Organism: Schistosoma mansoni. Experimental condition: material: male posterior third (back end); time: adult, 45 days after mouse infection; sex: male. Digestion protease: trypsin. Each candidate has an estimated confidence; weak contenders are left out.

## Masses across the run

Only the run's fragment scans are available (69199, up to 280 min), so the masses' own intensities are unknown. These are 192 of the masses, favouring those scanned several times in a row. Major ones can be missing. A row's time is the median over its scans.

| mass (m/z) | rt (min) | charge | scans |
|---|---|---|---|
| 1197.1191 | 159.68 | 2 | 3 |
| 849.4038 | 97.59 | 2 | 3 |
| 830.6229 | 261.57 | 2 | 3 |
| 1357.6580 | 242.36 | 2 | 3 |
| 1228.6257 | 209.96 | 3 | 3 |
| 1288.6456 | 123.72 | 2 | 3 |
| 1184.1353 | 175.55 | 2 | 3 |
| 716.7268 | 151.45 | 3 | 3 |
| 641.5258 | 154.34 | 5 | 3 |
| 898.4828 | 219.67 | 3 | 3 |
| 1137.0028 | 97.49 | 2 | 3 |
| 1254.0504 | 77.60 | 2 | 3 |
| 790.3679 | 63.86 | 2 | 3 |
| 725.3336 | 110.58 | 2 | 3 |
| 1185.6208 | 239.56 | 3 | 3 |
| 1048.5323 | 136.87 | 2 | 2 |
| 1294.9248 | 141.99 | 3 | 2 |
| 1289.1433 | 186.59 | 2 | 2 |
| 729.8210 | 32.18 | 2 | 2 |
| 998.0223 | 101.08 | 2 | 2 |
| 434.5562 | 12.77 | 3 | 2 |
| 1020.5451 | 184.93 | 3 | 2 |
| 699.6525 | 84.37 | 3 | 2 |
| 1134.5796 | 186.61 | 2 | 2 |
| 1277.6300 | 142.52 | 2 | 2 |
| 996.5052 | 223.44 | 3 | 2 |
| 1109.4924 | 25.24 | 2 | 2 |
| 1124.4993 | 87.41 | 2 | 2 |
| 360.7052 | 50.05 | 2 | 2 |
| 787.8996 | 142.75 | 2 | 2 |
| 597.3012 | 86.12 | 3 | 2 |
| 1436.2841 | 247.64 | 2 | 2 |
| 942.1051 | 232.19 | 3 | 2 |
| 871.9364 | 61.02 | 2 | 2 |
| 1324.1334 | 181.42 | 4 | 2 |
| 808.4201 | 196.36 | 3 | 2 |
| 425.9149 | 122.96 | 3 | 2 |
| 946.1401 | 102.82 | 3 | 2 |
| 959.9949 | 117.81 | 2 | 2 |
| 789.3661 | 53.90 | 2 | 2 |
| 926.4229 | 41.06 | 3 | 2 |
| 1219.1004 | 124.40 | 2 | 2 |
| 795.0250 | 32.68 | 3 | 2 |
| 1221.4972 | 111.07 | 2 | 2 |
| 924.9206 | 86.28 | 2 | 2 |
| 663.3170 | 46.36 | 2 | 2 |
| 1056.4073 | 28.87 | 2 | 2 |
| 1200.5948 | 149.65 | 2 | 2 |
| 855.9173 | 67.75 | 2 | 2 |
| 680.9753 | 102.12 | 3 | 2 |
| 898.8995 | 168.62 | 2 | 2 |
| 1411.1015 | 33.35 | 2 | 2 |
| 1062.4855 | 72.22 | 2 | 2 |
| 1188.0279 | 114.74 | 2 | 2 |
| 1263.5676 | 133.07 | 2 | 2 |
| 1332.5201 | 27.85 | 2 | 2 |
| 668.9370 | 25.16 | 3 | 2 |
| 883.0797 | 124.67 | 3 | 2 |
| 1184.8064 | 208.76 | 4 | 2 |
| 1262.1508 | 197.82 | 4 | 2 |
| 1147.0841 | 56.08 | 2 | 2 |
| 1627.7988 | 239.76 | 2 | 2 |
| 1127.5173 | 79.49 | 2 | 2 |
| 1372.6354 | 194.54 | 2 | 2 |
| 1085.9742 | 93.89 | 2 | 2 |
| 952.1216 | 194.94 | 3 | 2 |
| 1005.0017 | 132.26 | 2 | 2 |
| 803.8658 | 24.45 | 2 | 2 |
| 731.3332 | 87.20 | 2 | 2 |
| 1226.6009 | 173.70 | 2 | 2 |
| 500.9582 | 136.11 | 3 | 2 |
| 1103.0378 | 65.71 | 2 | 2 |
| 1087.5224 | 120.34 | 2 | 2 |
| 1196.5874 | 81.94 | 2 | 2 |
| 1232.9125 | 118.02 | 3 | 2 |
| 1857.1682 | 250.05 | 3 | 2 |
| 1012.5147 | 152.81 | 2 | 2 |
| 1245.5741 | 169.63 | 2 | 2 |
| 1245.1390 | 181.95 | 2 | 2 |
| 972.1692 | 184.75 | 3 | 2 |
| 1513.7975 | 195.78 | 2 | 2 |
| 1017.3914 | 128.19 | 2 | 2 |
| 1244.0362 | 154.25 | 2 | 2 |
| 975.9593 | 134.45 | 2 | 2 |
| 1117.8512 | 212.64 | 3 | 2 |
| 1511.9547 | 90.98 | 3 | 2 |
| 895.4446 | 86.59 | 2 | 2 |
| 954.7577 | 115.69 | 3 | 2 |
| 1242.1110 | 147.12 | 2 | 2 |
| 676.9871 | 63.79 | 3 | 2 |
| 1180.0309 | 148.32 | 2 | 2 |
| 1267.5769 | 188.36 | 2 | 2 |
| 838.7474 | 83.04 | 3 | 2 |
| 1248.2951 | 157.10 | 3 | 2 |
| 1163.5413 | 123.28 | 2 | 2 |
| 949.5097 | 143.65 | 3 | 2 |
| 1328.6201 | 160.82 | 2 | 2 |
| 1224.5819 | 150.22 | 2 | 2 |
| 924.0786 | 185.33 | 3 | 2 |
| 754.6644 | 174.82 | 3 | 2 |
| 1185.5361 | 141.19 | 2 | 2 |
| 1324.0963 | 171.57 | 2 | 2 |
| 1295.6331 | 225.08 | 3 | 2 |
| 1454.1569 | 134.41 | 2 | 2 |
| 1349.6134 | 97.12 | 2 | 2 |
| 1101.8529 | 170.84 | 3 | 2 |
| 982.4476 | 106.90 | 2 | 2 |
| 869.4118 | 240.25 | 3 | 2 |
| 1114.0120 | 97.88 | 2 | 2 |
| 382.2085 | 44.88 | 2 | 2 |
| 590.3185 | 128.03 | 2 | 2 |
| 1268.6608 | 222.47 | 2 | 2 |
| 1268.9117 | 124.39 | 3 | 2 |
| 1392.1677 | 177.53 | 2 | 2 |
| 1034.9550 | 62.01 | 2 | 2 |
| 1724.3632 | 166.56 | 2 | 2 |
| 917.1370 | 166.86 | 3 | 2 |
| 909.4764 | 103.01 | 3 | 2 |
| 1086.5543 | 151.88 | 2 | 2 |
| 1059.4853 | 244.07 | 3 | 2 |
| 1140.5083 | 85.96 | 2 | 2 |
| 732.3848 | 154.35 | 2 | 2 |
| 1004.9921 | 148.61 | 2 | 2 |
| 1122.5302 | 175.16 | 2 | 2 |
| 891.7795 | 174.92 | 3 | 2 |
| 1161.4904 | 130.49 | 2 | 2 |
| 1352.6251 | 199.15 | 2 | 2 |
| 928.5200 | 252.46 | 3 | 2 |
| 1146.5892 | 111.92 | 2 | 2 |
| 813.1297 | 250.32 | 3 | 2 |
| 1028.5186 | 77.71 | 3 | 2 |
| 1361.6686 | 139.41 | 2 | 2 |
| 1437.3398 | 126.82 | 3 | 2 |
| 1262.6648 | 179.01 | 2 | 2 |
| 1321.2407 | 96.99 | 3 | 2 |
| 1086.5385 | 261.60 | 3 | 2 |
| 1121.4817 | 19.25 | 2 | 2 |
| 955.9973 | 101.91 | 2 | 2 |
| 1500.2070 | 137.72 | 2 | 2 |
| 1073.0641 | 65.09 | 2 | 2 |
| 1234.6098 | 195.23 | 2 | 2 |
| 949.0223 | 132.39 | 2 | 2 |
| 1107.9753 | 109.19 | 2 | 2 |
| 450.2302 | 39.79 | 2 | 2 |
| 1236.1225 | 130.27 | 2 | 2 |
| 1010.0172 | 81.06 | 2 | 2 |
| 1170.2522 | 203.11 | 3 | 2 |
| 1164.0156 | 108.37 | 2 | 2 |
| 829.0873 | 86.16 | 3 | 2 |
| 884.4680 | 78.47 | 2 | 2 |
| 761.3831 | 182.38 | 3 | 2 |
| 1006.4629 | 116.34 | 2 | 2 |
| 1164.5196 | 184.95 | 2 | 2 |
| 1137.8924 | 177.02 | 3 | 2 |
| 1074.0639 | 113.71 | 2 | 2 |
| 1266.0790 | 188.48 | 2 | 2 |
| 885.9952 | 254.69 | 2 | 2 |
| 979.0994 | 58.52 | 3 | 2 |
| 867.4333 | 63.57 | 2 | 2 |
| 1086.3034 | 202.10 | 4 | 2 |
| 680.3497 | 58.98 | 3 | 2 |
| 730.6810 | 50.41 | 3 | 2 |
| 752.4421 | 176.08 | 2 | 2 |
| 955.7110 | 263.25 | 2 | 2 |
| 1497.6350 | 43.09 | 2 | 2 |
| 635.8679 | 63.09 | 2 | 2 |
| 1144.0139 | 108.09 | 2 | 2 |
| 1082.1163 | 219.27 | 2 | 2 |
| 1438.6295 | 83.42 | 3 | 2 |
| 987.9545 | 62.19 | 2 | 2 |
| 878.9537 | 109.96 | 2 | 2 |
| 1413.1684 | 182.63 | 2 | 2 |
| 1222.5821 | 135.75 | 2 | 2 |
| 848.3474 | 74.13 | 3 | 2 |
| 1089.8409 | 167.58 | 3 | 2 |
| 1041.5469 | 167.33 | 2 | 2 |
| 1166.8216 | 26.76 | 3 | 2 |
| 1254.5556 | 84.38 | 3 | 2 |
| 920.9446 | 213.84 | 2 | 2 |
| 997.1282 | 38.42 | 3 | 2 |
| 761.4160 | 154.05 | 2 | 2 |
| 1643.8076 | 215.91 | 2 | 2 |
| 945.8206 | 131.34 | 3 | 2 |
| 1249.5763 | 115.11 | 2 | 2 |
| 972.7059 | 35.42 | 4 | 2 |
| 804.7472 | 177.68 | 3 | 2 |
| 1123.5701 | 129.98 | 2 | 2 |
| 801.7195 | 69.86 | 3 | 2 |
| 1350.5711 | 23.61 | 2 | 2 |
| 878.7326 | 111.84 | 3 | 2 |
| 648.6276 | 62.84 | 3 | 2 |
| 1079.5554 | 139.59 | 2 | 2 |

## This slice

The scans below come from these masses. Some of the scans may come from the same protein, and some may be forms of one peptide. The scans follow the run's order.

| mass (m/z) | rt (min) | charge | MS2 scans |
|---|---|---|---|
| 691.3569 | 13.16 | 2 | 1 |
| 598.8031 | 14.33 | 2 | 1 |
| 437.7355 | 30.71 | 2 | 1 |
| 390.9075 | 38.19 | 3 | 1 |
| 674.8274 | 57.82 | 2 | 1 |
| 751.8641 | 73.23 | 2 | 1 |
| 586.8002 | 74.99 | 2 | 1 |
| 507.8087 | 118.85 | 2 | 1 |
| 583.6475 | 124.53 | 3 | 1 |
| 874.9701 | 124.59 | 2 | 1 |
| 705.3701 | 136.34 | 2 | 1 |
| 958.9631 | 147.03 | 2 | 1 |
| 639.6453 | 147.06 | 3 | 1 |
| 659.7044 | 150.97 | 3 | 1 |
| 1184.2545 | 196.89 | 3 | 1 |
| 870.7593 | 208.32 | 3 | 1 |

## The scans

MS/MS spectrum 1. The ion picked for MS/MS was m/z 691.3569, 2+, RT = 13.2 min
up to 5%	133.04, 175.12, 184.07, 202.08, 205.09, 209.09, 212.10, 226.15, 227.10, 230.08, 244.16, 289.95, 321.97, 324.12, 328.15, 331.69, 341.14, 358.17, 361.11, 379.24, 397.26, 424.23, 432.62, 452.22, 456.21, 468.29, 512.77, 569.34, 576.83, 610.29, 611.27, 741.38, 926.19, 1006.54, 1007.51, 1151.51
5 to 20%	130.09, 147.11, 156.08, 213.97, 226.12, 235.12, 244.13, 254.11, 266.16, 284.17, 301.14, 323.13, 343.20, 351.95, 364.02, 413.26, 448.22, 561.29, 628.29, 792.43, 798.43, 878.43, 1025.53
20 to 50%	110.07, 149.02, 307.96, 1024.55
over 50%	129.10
Best match: NDKPETQTAIHK
Reliability: 99%
Also possible: none in contention
Source protein: Snf7-related (G4VK88)
Identified fragments:
147.11 → y1
284.17 → y2
397.26 → y3
468.29 → y4
569.34 → y5
798.43 → y7
1024.55 → y9
512.77 → y9 2+
576.83 → y10 2+
230.08 → b2
358.17 → b3
129.10 → y1-H2O
130.09 → y1-NH3
266.16 → y2-H2O
379.24 → y3-H2O
1006.54 → y9-H2O
1007.51 → y9-NH3
341.14 → b3-NH3
202.08 → a2
328.15 → int(PET)
456.21 → int(PETQ)
628.29 → int(PETQTA)
110.07 → H immonium

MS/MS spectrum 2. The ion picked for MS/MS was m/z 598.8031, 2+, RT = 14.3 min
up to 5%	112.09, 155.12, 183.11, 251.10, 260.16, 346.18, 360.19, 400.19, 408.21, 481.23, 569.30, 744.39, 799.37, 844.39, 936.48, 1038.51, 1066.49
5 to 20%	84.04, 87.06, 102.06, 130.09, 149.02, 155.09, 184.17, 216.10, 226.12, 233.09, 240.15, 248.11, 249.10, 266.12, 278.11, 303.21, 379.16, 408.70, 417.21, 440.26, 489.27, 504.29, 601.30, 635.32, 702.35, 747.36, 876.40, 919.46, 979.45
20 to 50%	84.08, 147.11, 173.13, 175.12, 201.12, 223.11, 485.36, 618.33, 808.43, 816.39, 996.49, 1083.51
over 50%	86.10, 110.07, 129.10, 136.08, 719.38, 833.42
Best match: LSYNTNSNKR
Reliability: 99%
Also possible: none in contention
Source protein: Large ribosomal subunit protein eL34 (A0A3Q0KVH7)
Identified fragments:
175.12 → y1
303.21 → y2
504.29 → y4
618.33 → y5
719.38 → y6
360.19 → y6 2+
833.42 → y7
417.21 → y7 2+
996.49 → y8
1083.51 → y9
201.12 → b2
601.30 → y5-NH3
702.35 → y6-NH3
816.39 → y7-NH3
408.21 → y7-H2O 2+
408.70 → y7-NH3 2+
979.45 → y8-NH3
1066.49 → y9-NH3
183.11 → b2-H2O
346.18 → b3-H2O
173.13 → a2
216.10 → int(NT)
223.11 → int(SY-CO)
233.09 → int(SY-H2O)
251.10 → int(SY)
278.11 → int(YN)
379.16 → int(YNT)
84.08 → K-NH3 immonium
86.10 → L/I immonium
87.06 → N immonium
112.09 → R-NH3 immonium
136.08 → Y immonium

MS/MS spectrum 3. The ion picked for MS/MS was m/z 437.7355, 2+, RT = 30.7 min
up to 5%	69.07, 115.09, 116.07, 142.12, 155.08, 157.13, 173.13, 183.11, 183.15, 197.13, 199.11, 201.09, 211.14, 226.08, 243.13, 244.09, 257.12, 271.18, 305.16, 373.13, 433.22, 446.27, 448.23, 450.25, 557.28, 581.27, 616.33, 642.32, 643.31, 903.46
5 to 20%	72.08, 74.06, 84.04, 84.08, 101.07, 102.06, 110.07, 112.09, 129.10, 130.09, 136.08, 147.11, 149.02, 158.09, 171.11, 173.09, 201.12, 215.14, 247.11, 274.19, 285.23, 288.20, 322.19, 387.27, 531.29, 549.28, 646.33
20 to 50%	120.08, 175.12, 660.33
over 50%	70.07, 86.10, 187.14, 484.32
Best match: TLENELR
Reliability: 70%
Also possible: TLENEIR - 25%
Leucine and isoleucine cannot be told apart here.
Source protein: ELKS/RAB6-interacting/CAST family member 2 (A0A5K4FCC9)
Identified fragments (first sequence):
175.12 → y1
288.20 → y2
531.29 → y4
660.33 → y5
215.14 → b2
158.09 → y1-NH3
271.18 → y2-NH3
642.32 → y5-H2O
643.31 → y5-NH3
197.13 → b2-H2O
74.06 → a1
187.14 → a2
226.08 → int(EN-H2O)
243.13 → int(LE)
244.09 → int(EN)
373.13 → int(ENE)
84.04 → E-H2O immonium
86.10 → L/I immonium
102.06 → E immonium
112.09 → R-NH3 immonium

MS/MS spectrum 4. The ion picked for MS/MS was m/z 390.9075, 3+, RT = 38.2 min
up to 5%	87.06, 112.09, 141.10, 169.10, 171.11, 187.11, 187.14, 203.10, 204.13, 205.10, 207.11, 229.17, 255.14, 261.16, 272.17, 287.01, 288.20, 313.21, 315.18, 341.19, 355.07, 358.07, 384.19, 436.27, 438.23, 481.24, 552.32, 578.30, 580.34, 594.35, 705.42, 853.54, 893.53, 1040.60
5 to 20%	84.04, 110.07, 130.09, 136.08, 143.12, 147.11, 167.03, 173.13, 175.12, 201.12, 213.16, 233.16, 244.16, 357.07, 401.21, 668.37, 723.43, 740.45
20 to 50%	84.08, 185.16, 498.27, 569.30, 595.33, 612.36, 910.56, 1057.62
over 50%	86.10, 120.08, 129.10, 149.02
Best match: LFGIKPSRPR
Reliability: 99%
Also possible: none in contention
Source protein: Large ribosomal subunit protein eL34 (A0A3Q0KVH7)
Identified fragments:
175.12 → y1
272.17 → y2
612.36 → y5
740.45 → y6
853.54 → y7
910.56 → y8
1057.62 → y9
261.16 → b2
255.14 → y2-NH3
594.35 → y5-H2O
595.33 → y5-NH3
723.43 → y6-NH3
893.53 → y8-NH3
1040.60 → y9-NH3
233.16 → a2
143.12 → int(GI-CO)
171.11 → int(GI)
205.10 → int(FG)
341.19 → int(PSR)
84.08 → K-NH3 immonium
86.10 → L/I immonium
112.09 → R-NH3 immonium
120.08 → F immonium

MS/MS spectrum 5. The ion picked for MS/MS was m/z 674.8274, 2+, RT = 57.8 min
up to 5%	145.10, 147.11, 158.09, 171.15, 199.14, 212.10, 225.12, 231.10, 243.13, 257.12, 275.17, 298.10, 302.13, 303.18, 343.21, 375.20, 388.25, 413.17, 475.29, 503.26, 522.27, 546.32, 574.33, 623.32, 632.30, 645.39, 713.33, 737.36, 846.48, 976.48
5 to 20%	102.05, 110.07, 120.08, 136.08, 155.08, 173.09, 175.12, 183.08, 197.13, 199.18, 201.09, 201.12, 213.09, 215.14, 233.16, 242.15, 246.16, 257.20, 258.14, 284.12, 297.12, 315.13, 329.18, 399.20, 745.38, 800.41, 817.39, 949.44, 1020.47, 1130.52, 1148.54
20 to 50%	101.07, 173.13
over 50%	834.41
Best match: FIQC(+57.02)PEGELQK
Reliability: 90%
Also possible: none in contention
Source protein: RuvB-like helicase (A0A3Q0KM13)
Identified fragments:
147.11 → y1
275.17 → y2
388.25 → y3
574.33 → y5
800.41 → y7
258.14 → y2-NH3
233.16 → a2
101.07 → Q immonium
102.05 → E immonium
120.08 → F immonium

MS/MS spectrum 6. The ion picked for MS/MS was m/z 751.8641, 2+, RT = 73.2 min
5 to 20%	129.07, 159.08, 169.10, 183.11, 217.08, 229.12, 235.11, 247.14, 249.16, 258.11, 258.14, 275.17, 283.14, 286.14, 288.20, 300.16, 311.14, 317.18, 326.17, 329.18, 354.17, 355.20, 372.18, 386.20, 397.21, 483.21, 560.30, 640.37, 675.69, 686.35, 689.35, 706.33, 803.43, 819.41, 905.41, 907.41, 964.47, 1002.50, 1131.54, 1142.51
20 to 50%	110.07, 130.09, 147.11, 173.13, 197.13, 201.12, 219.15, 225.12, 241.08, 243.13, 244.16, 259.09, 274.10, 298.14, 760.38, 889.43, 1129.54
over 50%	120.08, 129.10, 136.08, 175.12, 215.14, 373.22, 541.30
Best match: ELEELEAEGVEQK
Reliability: 99%
Also possible: none in contention
Source protein: Snf7-related (G4VK88)
Identified fragments:
147.11 → y1
275.17 → y2
560.30 → y5
689.35 → y6
760.38 → y7
889.43 → y8
1002.50 → y9
1131.54 → y10
243.13 → b2
372.18 → b3
129.10 → y1-H2O
130.09 → y1-NH3
258.14 → y2-NH3
386.20 → y3-H2O
225.12 → b2-H2O
354.17 → b3-H2O
483.21 → b4-H2O
215.14 → a2
258.11 → int(AEG)
286.14 → int(EGV)

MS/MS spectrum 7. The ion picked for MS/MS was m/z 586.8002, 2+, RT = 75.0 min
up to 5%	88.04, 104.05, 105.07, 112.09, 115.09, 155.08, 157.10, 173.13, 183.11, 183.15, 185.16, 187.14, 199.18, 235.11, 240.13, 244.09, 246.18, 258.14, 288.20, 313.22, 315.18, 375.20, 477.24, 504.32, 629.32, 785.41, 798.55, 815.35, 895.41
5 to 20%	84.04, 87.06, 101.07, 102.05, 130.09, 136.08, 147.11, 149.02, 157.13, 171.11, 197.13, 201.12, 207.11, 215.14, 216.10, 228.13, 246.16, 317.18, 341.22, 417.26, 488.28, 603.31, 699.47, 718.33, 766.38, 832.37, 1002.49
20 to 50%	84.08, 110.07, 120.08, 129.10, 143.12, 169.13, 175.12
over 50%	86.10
Best match: GLGLNDDLEAR
Reliability: 99%
Also possible: none in contention
Source protein: RuvB-like helicase (A0A3Q0KM13)
Identified fragments:
175.12 → y1
246.16 → y2
375.20 → y3
488.28 → y4
603.31 → y5
718.33 → y6
832.37 → y7
1002.49 → y9
171.11 → b2
228.13 → b3
341.22 → b4
815.35 → y7-NH3
143.12 → a2
313.22 → a4
84.04 → E-H2O immonium
86.10 → L/I immonium
87.06 → N immonium
88.04 → D immonium
102.05 → E immonium
112.09 → R-NH3 immonium

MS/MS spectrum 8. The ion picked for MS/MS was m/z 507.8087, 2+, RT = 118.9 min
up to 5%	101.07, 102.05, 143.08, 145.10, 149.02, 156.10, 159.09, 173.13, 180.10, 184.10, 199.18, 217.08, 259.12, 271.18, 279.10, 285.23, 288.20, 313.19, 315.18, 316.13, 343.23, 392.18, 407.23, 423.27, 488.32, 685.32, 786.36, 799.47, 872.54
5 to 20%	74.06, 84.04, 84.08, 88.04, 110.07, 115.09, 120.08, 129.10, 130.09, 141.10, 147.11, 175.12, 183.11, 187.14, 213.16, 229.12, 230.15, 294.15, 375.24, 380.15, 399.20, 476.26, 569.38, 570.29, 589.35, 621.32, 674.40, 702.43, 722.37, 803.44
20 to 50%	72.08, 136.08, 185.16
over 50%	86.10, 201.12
Best match: AAGLILGMIR
Reliability: 99%
Also possible: none in contention
Source protein: RuvB-like helicase (A0A3Q0KM13)
Identified fragments:
175.12 → y1
288.20 → y2
476.26 → y4
589.35 → y5
702.43 → y6
872.54 → y8
143.08 → b2
313.19 → b4
271.18 → y2-NH3
115.09 → a2
86.10 → L/I immonium

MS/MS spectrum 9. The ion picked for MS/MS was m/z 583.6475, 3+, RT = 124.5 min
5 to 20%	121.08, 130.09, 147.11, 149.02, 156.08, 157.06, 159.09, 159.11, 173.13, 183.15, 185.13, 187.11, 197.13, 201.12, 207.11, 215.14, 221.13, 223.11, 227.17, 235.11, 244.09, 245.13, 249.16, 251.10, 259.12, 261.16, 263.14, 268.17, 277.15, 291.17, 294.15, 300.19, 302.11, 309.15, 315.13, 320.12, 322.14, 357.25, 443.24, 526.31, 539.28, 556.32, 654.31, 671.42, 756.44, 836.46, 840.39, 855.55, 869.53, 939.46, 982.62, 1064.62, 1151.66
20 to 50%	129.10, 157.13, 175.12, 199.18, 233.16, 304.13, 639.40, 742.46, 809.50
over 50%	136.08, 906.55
Best match: SSFLYSSAPGLLTIHR
Reliability: 99%
Also possible: none in contention
Source protein: Translocon-associated protein subunit beta (A0A3Q0KC79)
Identified fragments:
175.12 → y1
526.31 → y4
639.40 → y5
809.50 → y7
906.55 → y8
1064.62 → y10
1151.66 → y11
322.14 → b3
157.06 → b2-H2O
304.13 → b3-H2O
294.15 → a3
268.17 → int(PGL)
136.08 → Y immonium

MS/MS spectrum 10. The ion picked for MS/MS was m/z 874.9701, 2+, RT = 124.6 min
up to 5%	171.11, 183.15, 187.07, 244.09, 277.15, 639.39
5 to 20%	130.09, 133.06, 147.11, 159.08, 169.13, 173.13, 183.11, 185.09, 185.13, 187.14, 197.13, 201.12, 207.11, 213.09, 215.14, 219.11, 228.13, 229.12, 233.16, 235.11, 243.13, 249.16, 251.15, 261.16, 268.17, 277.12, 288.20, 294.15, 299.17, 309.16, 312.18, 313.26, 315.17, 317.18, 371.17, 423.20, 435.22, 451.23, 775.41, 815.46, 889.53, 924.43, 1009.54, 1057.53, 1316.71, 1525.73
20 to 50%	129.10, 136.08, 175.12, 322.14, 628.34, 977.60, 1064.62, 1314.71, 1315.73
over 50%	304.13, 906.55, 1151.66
The same neutral mass as scan 9, in a different charge state and at about the same time. The peaks in common include scan 9's b3, y1, y5, y8, y10 and y11.
Best match: SSFLYSSAPGLLTIHR
Reliability: 99%
Also possible: none in contention
Source protein: Translocon-associated protein subunit beta (A0A3Q0KC79)
Identified fragments:
175.12 → y1
312.18 → y2
639.39 → y5
906.55 → y8
977.60 → y9
1064.62 → y10
1151.66 → y11
1314.71 → y12
322.14 → b3
435.22 → b4
889.53 → y8-NH3
304.13 → b3-H2O
294.15 → a3
159.08 → int(SA)
171.11 → int(GL)
187.14 → int(LT-CO)
197.13 → int(LT-H2O)
207.11 → int(SF-CO)
215.14 → int(LT)
233.16 → int(FL-CO)
235.11 → int(SF)
249.16 → int(LY-CO)
251.15 → int(IH)
261.16 → int(FL)
268.17 → int(PGL)
277.15 → int(LY)
136.08 → Y immonium

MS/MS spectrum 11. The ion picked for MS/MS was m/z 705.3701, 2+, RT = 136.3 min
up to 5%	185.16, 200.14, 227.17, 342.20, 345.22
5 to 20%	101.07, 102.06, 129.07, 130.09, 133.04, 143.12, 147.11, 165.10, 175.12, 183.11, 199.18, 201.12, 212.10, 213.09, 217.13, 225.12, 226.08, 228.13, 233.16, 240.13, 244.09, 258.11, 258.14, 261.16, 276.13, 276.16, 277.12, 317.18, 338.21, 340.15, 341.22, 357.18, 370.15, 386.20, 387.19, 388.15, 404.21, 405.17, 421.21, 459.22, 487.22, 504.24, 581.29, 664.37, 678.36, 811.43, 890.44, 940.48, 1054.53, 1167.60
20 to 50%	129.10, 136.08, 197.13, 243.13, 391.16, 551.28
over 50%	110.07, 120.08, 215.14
Best match: EILNEFIFQEK
Reliability: 99%
Also possible: none in contention
Source protein: Translocon-associated protein subunit beta (A0A3Q0KC79)
Identified fragments:
147.11 → y1
276.16 → y2
404.21 → y3
551.28 → y4
664.37 → y5
811.43 → y6
940.48 → y7
1054.53 → y8
1167.60 → y9
243.13 → b2
129.10 → y1-H2O
130.09 → y1-NH3
258.14 → y2-H2O
386.20 → y3-H2O
387.19 → y3-NH3
225.12 → b2-H2O
338.21 → b3-H2O
581.29 → b5-H2O
102.06 → a1
215.14 → a2
199.18 → int(IL-CO)
200.14 → int(LN-CO)
226.08 → int(NE-H2O)
227.17 → int(IL)
228.13 → int(LN)
233.16 → int(FI-CO)
244.09 → int(NE)
258.11 → int(QE)
261.16 → int(FI)
276.13 → int(FQ)
277.12 → int(EF)
341.22 → int(ILN)
357.18 → int(LNE)
391.16 → int(NEF)
504.24 → int(LNEF)
101.07 → Q immonium
120.08 → F immonium

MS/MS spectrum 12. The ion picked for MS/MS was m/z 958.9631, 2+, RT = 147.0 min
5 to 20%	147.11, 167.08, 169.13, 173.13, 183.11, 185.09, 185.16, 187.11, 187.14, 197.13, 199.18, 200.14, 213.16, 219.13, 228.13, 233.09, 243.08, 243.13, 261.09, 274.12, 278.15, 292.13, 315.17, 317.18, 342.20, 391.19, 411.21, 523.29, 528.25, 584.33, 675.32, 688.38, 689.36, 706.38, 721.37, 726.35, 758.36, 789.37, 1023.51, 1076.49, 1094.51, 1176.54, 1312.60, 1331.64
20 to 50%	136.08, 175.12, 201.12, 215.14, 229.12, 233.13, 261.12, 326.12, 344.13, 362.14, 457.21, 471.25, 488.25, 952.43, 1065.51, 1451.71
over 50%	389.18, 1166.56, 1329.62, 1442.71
Best match: EMTILYTIYNFHESR
Reliability: 99%
Also possible: none in contention
Source protein: Translocon-associated protein subunit beta (A0A3Q0KC79)
Identified fragments:
175.12 → y1
391.19 → y3
528.25 → y4
675.32 → y5
789.37 → y6
952.43 → y7
1065.51 → y8
1166.56 → y9
1329.62 → y10
1442.71 → y11
261.09 → b2
362.14 → b3
1312.60 → y10-NH3
243.08 → b2-H2O
344.13 → b3-H2O
457.21 → b4-H2O
233.09 → a2
187.14 → int(TI-CO)
197.13 → int(TI-H2O)
215.14 → int(TI)
136.08 → Y immonium

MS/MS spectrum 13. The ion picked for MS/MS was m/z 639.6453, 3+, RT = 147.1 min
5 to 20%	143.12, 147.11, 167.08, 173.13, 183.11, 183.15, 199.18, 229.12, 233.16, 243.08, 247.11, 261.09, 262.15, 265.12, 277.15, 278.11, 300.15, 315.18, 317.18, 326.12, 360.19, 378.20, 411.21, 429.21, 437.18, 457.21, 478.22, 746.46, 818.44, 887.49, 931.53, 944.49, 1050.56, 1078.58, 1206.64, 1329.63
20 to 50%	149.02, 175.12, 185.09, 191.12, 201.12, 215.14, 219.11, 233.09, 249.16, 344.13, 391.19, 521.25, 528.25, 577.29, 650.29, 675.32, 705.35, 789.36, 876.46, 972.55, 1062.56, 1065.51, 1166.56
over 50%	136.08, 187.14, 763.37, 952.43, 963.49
The same neutral mass as scan 12, at another charge and at about the same time. Shared peaks include that scan's y3, y4, y5, y6, y7, y8, y9 and y10.
Best match: EMTILYTIYNFHESR
Reliability: 99%
Also possible: none in contention
Source protein: Translocon-associated protein subunit beta (A0A3Q0KC79)
Identified fragments:
175.12 → y1
262.15 → y2
391.19 → y3
528.25 → y4
675.32 → y5
789.36 → y6
952.43 → y7
1065.51 → y8
1166.56 → y9
1329.63 → y10
261.09 → b2
243.08 → b2-H2O
344.13 → b3-H2O
457.21 → b4-H2O
233.09 → a2
360.19 → int(LYT-H2O)
378.20 → int(LYT)
136.08 → Y immonium

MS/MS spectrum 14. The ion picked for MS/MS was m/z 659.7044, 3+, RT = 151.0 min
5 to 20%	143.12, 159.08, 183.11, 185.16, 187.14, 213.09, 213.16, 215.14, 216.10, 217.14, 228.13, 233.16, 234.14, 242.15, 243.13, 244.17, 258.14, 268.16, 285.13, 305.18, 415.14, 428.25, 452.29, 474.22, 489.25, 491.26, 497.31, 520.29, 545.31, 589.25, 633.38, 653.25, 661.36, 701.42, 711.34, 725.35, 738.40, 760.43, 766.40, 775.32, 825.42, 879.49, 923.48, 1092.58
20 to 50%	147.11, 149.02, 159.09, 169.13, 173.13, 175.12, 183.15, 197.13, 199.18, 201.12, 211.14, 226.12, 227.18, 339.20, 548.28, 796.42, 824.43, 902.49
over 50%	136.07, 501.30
Best match: IPQLPTVPDSDLSIPVASK
Reliability: 90%
Also possible: none in contention
Source protein: Snf7-related (G4VK88)
Identified fragments:
147.11 → y1
234.14 → y2
305.18 → y3
501.30 → y5
701.42 → y7
211.14 → b2
339.20 → b3
452.29 → b4
242.15 → y5-H2O 2+
183.15 → a2

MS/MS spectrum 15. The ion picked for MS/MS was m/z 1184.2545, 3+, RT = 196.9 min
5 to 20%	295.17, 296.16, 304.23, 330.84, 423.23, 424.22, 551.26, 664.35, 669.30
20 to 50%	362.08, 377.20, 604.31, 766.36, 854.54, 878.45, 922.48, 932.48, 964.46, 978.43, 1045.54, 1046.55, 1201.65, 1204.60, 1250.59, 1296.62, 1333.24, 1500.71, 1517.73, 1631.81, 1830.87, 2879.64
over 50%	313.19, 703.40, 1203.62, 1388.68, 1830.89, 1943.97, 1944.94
Best match: QLAQIDGTLNTIDSHIEALENAGTNVEVLNAMR
Reliability: 90%
Also possible: none in contention
Source protein: Snf7-related (G4VK88)
Identified fragments:
377.20 → y3
703.40 → y6
1045.54 → y9
1203.62 → y11
1388.68 → y13
1517.73 → y14
1830.89 → y17
1943.97 → y18
313.19 → b3
1500.71 → y14-NH3
295.17 → b3-H2O
296.16 → b3-NH3
423.23 → b4-H2O
424.22 → b4-NH3

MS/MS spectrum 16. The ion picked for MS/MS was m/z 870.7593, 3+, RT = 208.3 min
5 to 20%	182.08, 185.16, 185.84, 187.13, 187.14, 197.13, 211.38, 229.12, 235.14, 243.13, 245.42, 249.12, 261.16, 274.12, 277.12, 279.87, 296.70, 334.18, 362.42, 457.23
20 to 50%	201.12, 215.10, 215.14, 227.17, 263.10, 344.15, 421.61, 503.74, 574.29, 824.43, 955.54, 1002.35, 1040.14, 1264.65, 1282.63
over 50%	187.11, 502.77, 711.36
Best match: DVELFDIFSETEFTLIHGSPSAR
Reliability: 90%
Also possible: none in contention
Source protein: Translocon-associated protein subunit beta (A0A3Q0KC79)
Identified fragments:
574.29 → y6
711.36 → y7
824.43 → y8
215.10 → b2
344.15 → b3
457.23 → b4
187.11 → a2

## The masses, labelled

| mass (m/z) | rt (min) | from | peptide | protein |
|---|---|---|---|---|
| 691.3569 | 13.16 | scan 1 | NDKPETQTAIHK | Snf7-related (G4VK88) |
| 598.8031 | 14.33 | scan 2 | LSYNTNSNKR | Large ribosomal subunit protein eL34 (A0A3Q0KVH7) |
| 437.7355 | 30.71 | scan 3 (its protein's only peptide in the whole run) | TLENELR (I or L uncertain) | ELKS/RAB6-interacting/CAST family member 2 (A0A5K4FCC9) (rests on one peptide) |
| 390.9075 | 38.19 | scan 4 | LFGIKPSRPR | Large ribosomal subunit protein eL34 (A0A3Q0KVH7) |
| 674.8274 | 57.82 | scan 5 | FIQC(+57.02)PEGELQK | RuvB-like helicase (A0A3Q0KM13) |
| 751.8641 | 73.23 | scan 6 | ELEELEAEGVEQK | Snf7-related (G4VK88) |
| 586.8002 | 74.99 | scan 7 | GLGLNDDLEAR | RuvB-like helicase (A0A3Q0KM13) |
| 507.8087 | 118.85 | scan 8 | AAGLILGMIR | RuvB-like helicase (A0A3Q0KM13) |
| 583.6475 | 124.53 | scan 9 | SSFLYSSAPGLLTIHR | Translocon-associated protein subunit beta (A0A3Q0KC79) |
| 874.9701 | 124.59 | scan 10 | SSFLYSSAPGLLTIHR | Translocon-associated protein subunit beta (A0A3Q0KC79) |
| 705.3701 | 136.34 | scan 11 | EILNEFIFQEK | Translocon-associated protein subunit beta (A0A3Q0KC79) |
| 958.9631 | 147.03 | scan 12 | EMTILYTIYNFHESR | Translocon-associated protein subunit beta (A0A3Q0KC79) |
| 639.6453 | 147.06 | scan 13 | EMTILYTIYNFHESR | Translocon-associated protein subunit beta (A0A3Q0KC79) |
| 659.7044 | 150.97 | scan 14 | IPQLPTVPDSDLSIPVASK | Snf7-related (G4VK88) |
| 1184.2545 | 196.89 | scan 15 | QLAQIDGTLNTIDSHIEALENAGTNVEVLNAMR | Snf7-related (G4VK88) |
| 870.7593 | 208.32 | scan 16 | DVELFDIFSETEFTLIHGSPSAR | Translocon-associated protein subunit beta (A0A3Q0KC79) |

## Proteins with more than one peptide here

- Scans 1, 6, 14 and 15: 4 peptides of Snf7-related (G4VK88). These scans cover residues 13-24, 74-106, 163-175 and 182-200 of its 218 residues.
- Scans 2 and 4: 2 peptides of Large ribosomal subunit protein eL34 (A0A3Q0KVH7). These scans cover residues 10-19 and 50-59 of its 139 residues.
- Scans 5, 7 and 8: 3 peptides of RuvB-like helicase (A0A3Q0KM13). These scans cover residues 30-40, 55-64 and 224-234 of its 469 residues.
- Scans 9, 10, 11, 12, 13 and 16: 4 peptides of Translocon-associated protein subunit beta (A0A3Q0KC79). These scans cover residues 32-57, 61-83 and 124-139 of its 179 residues.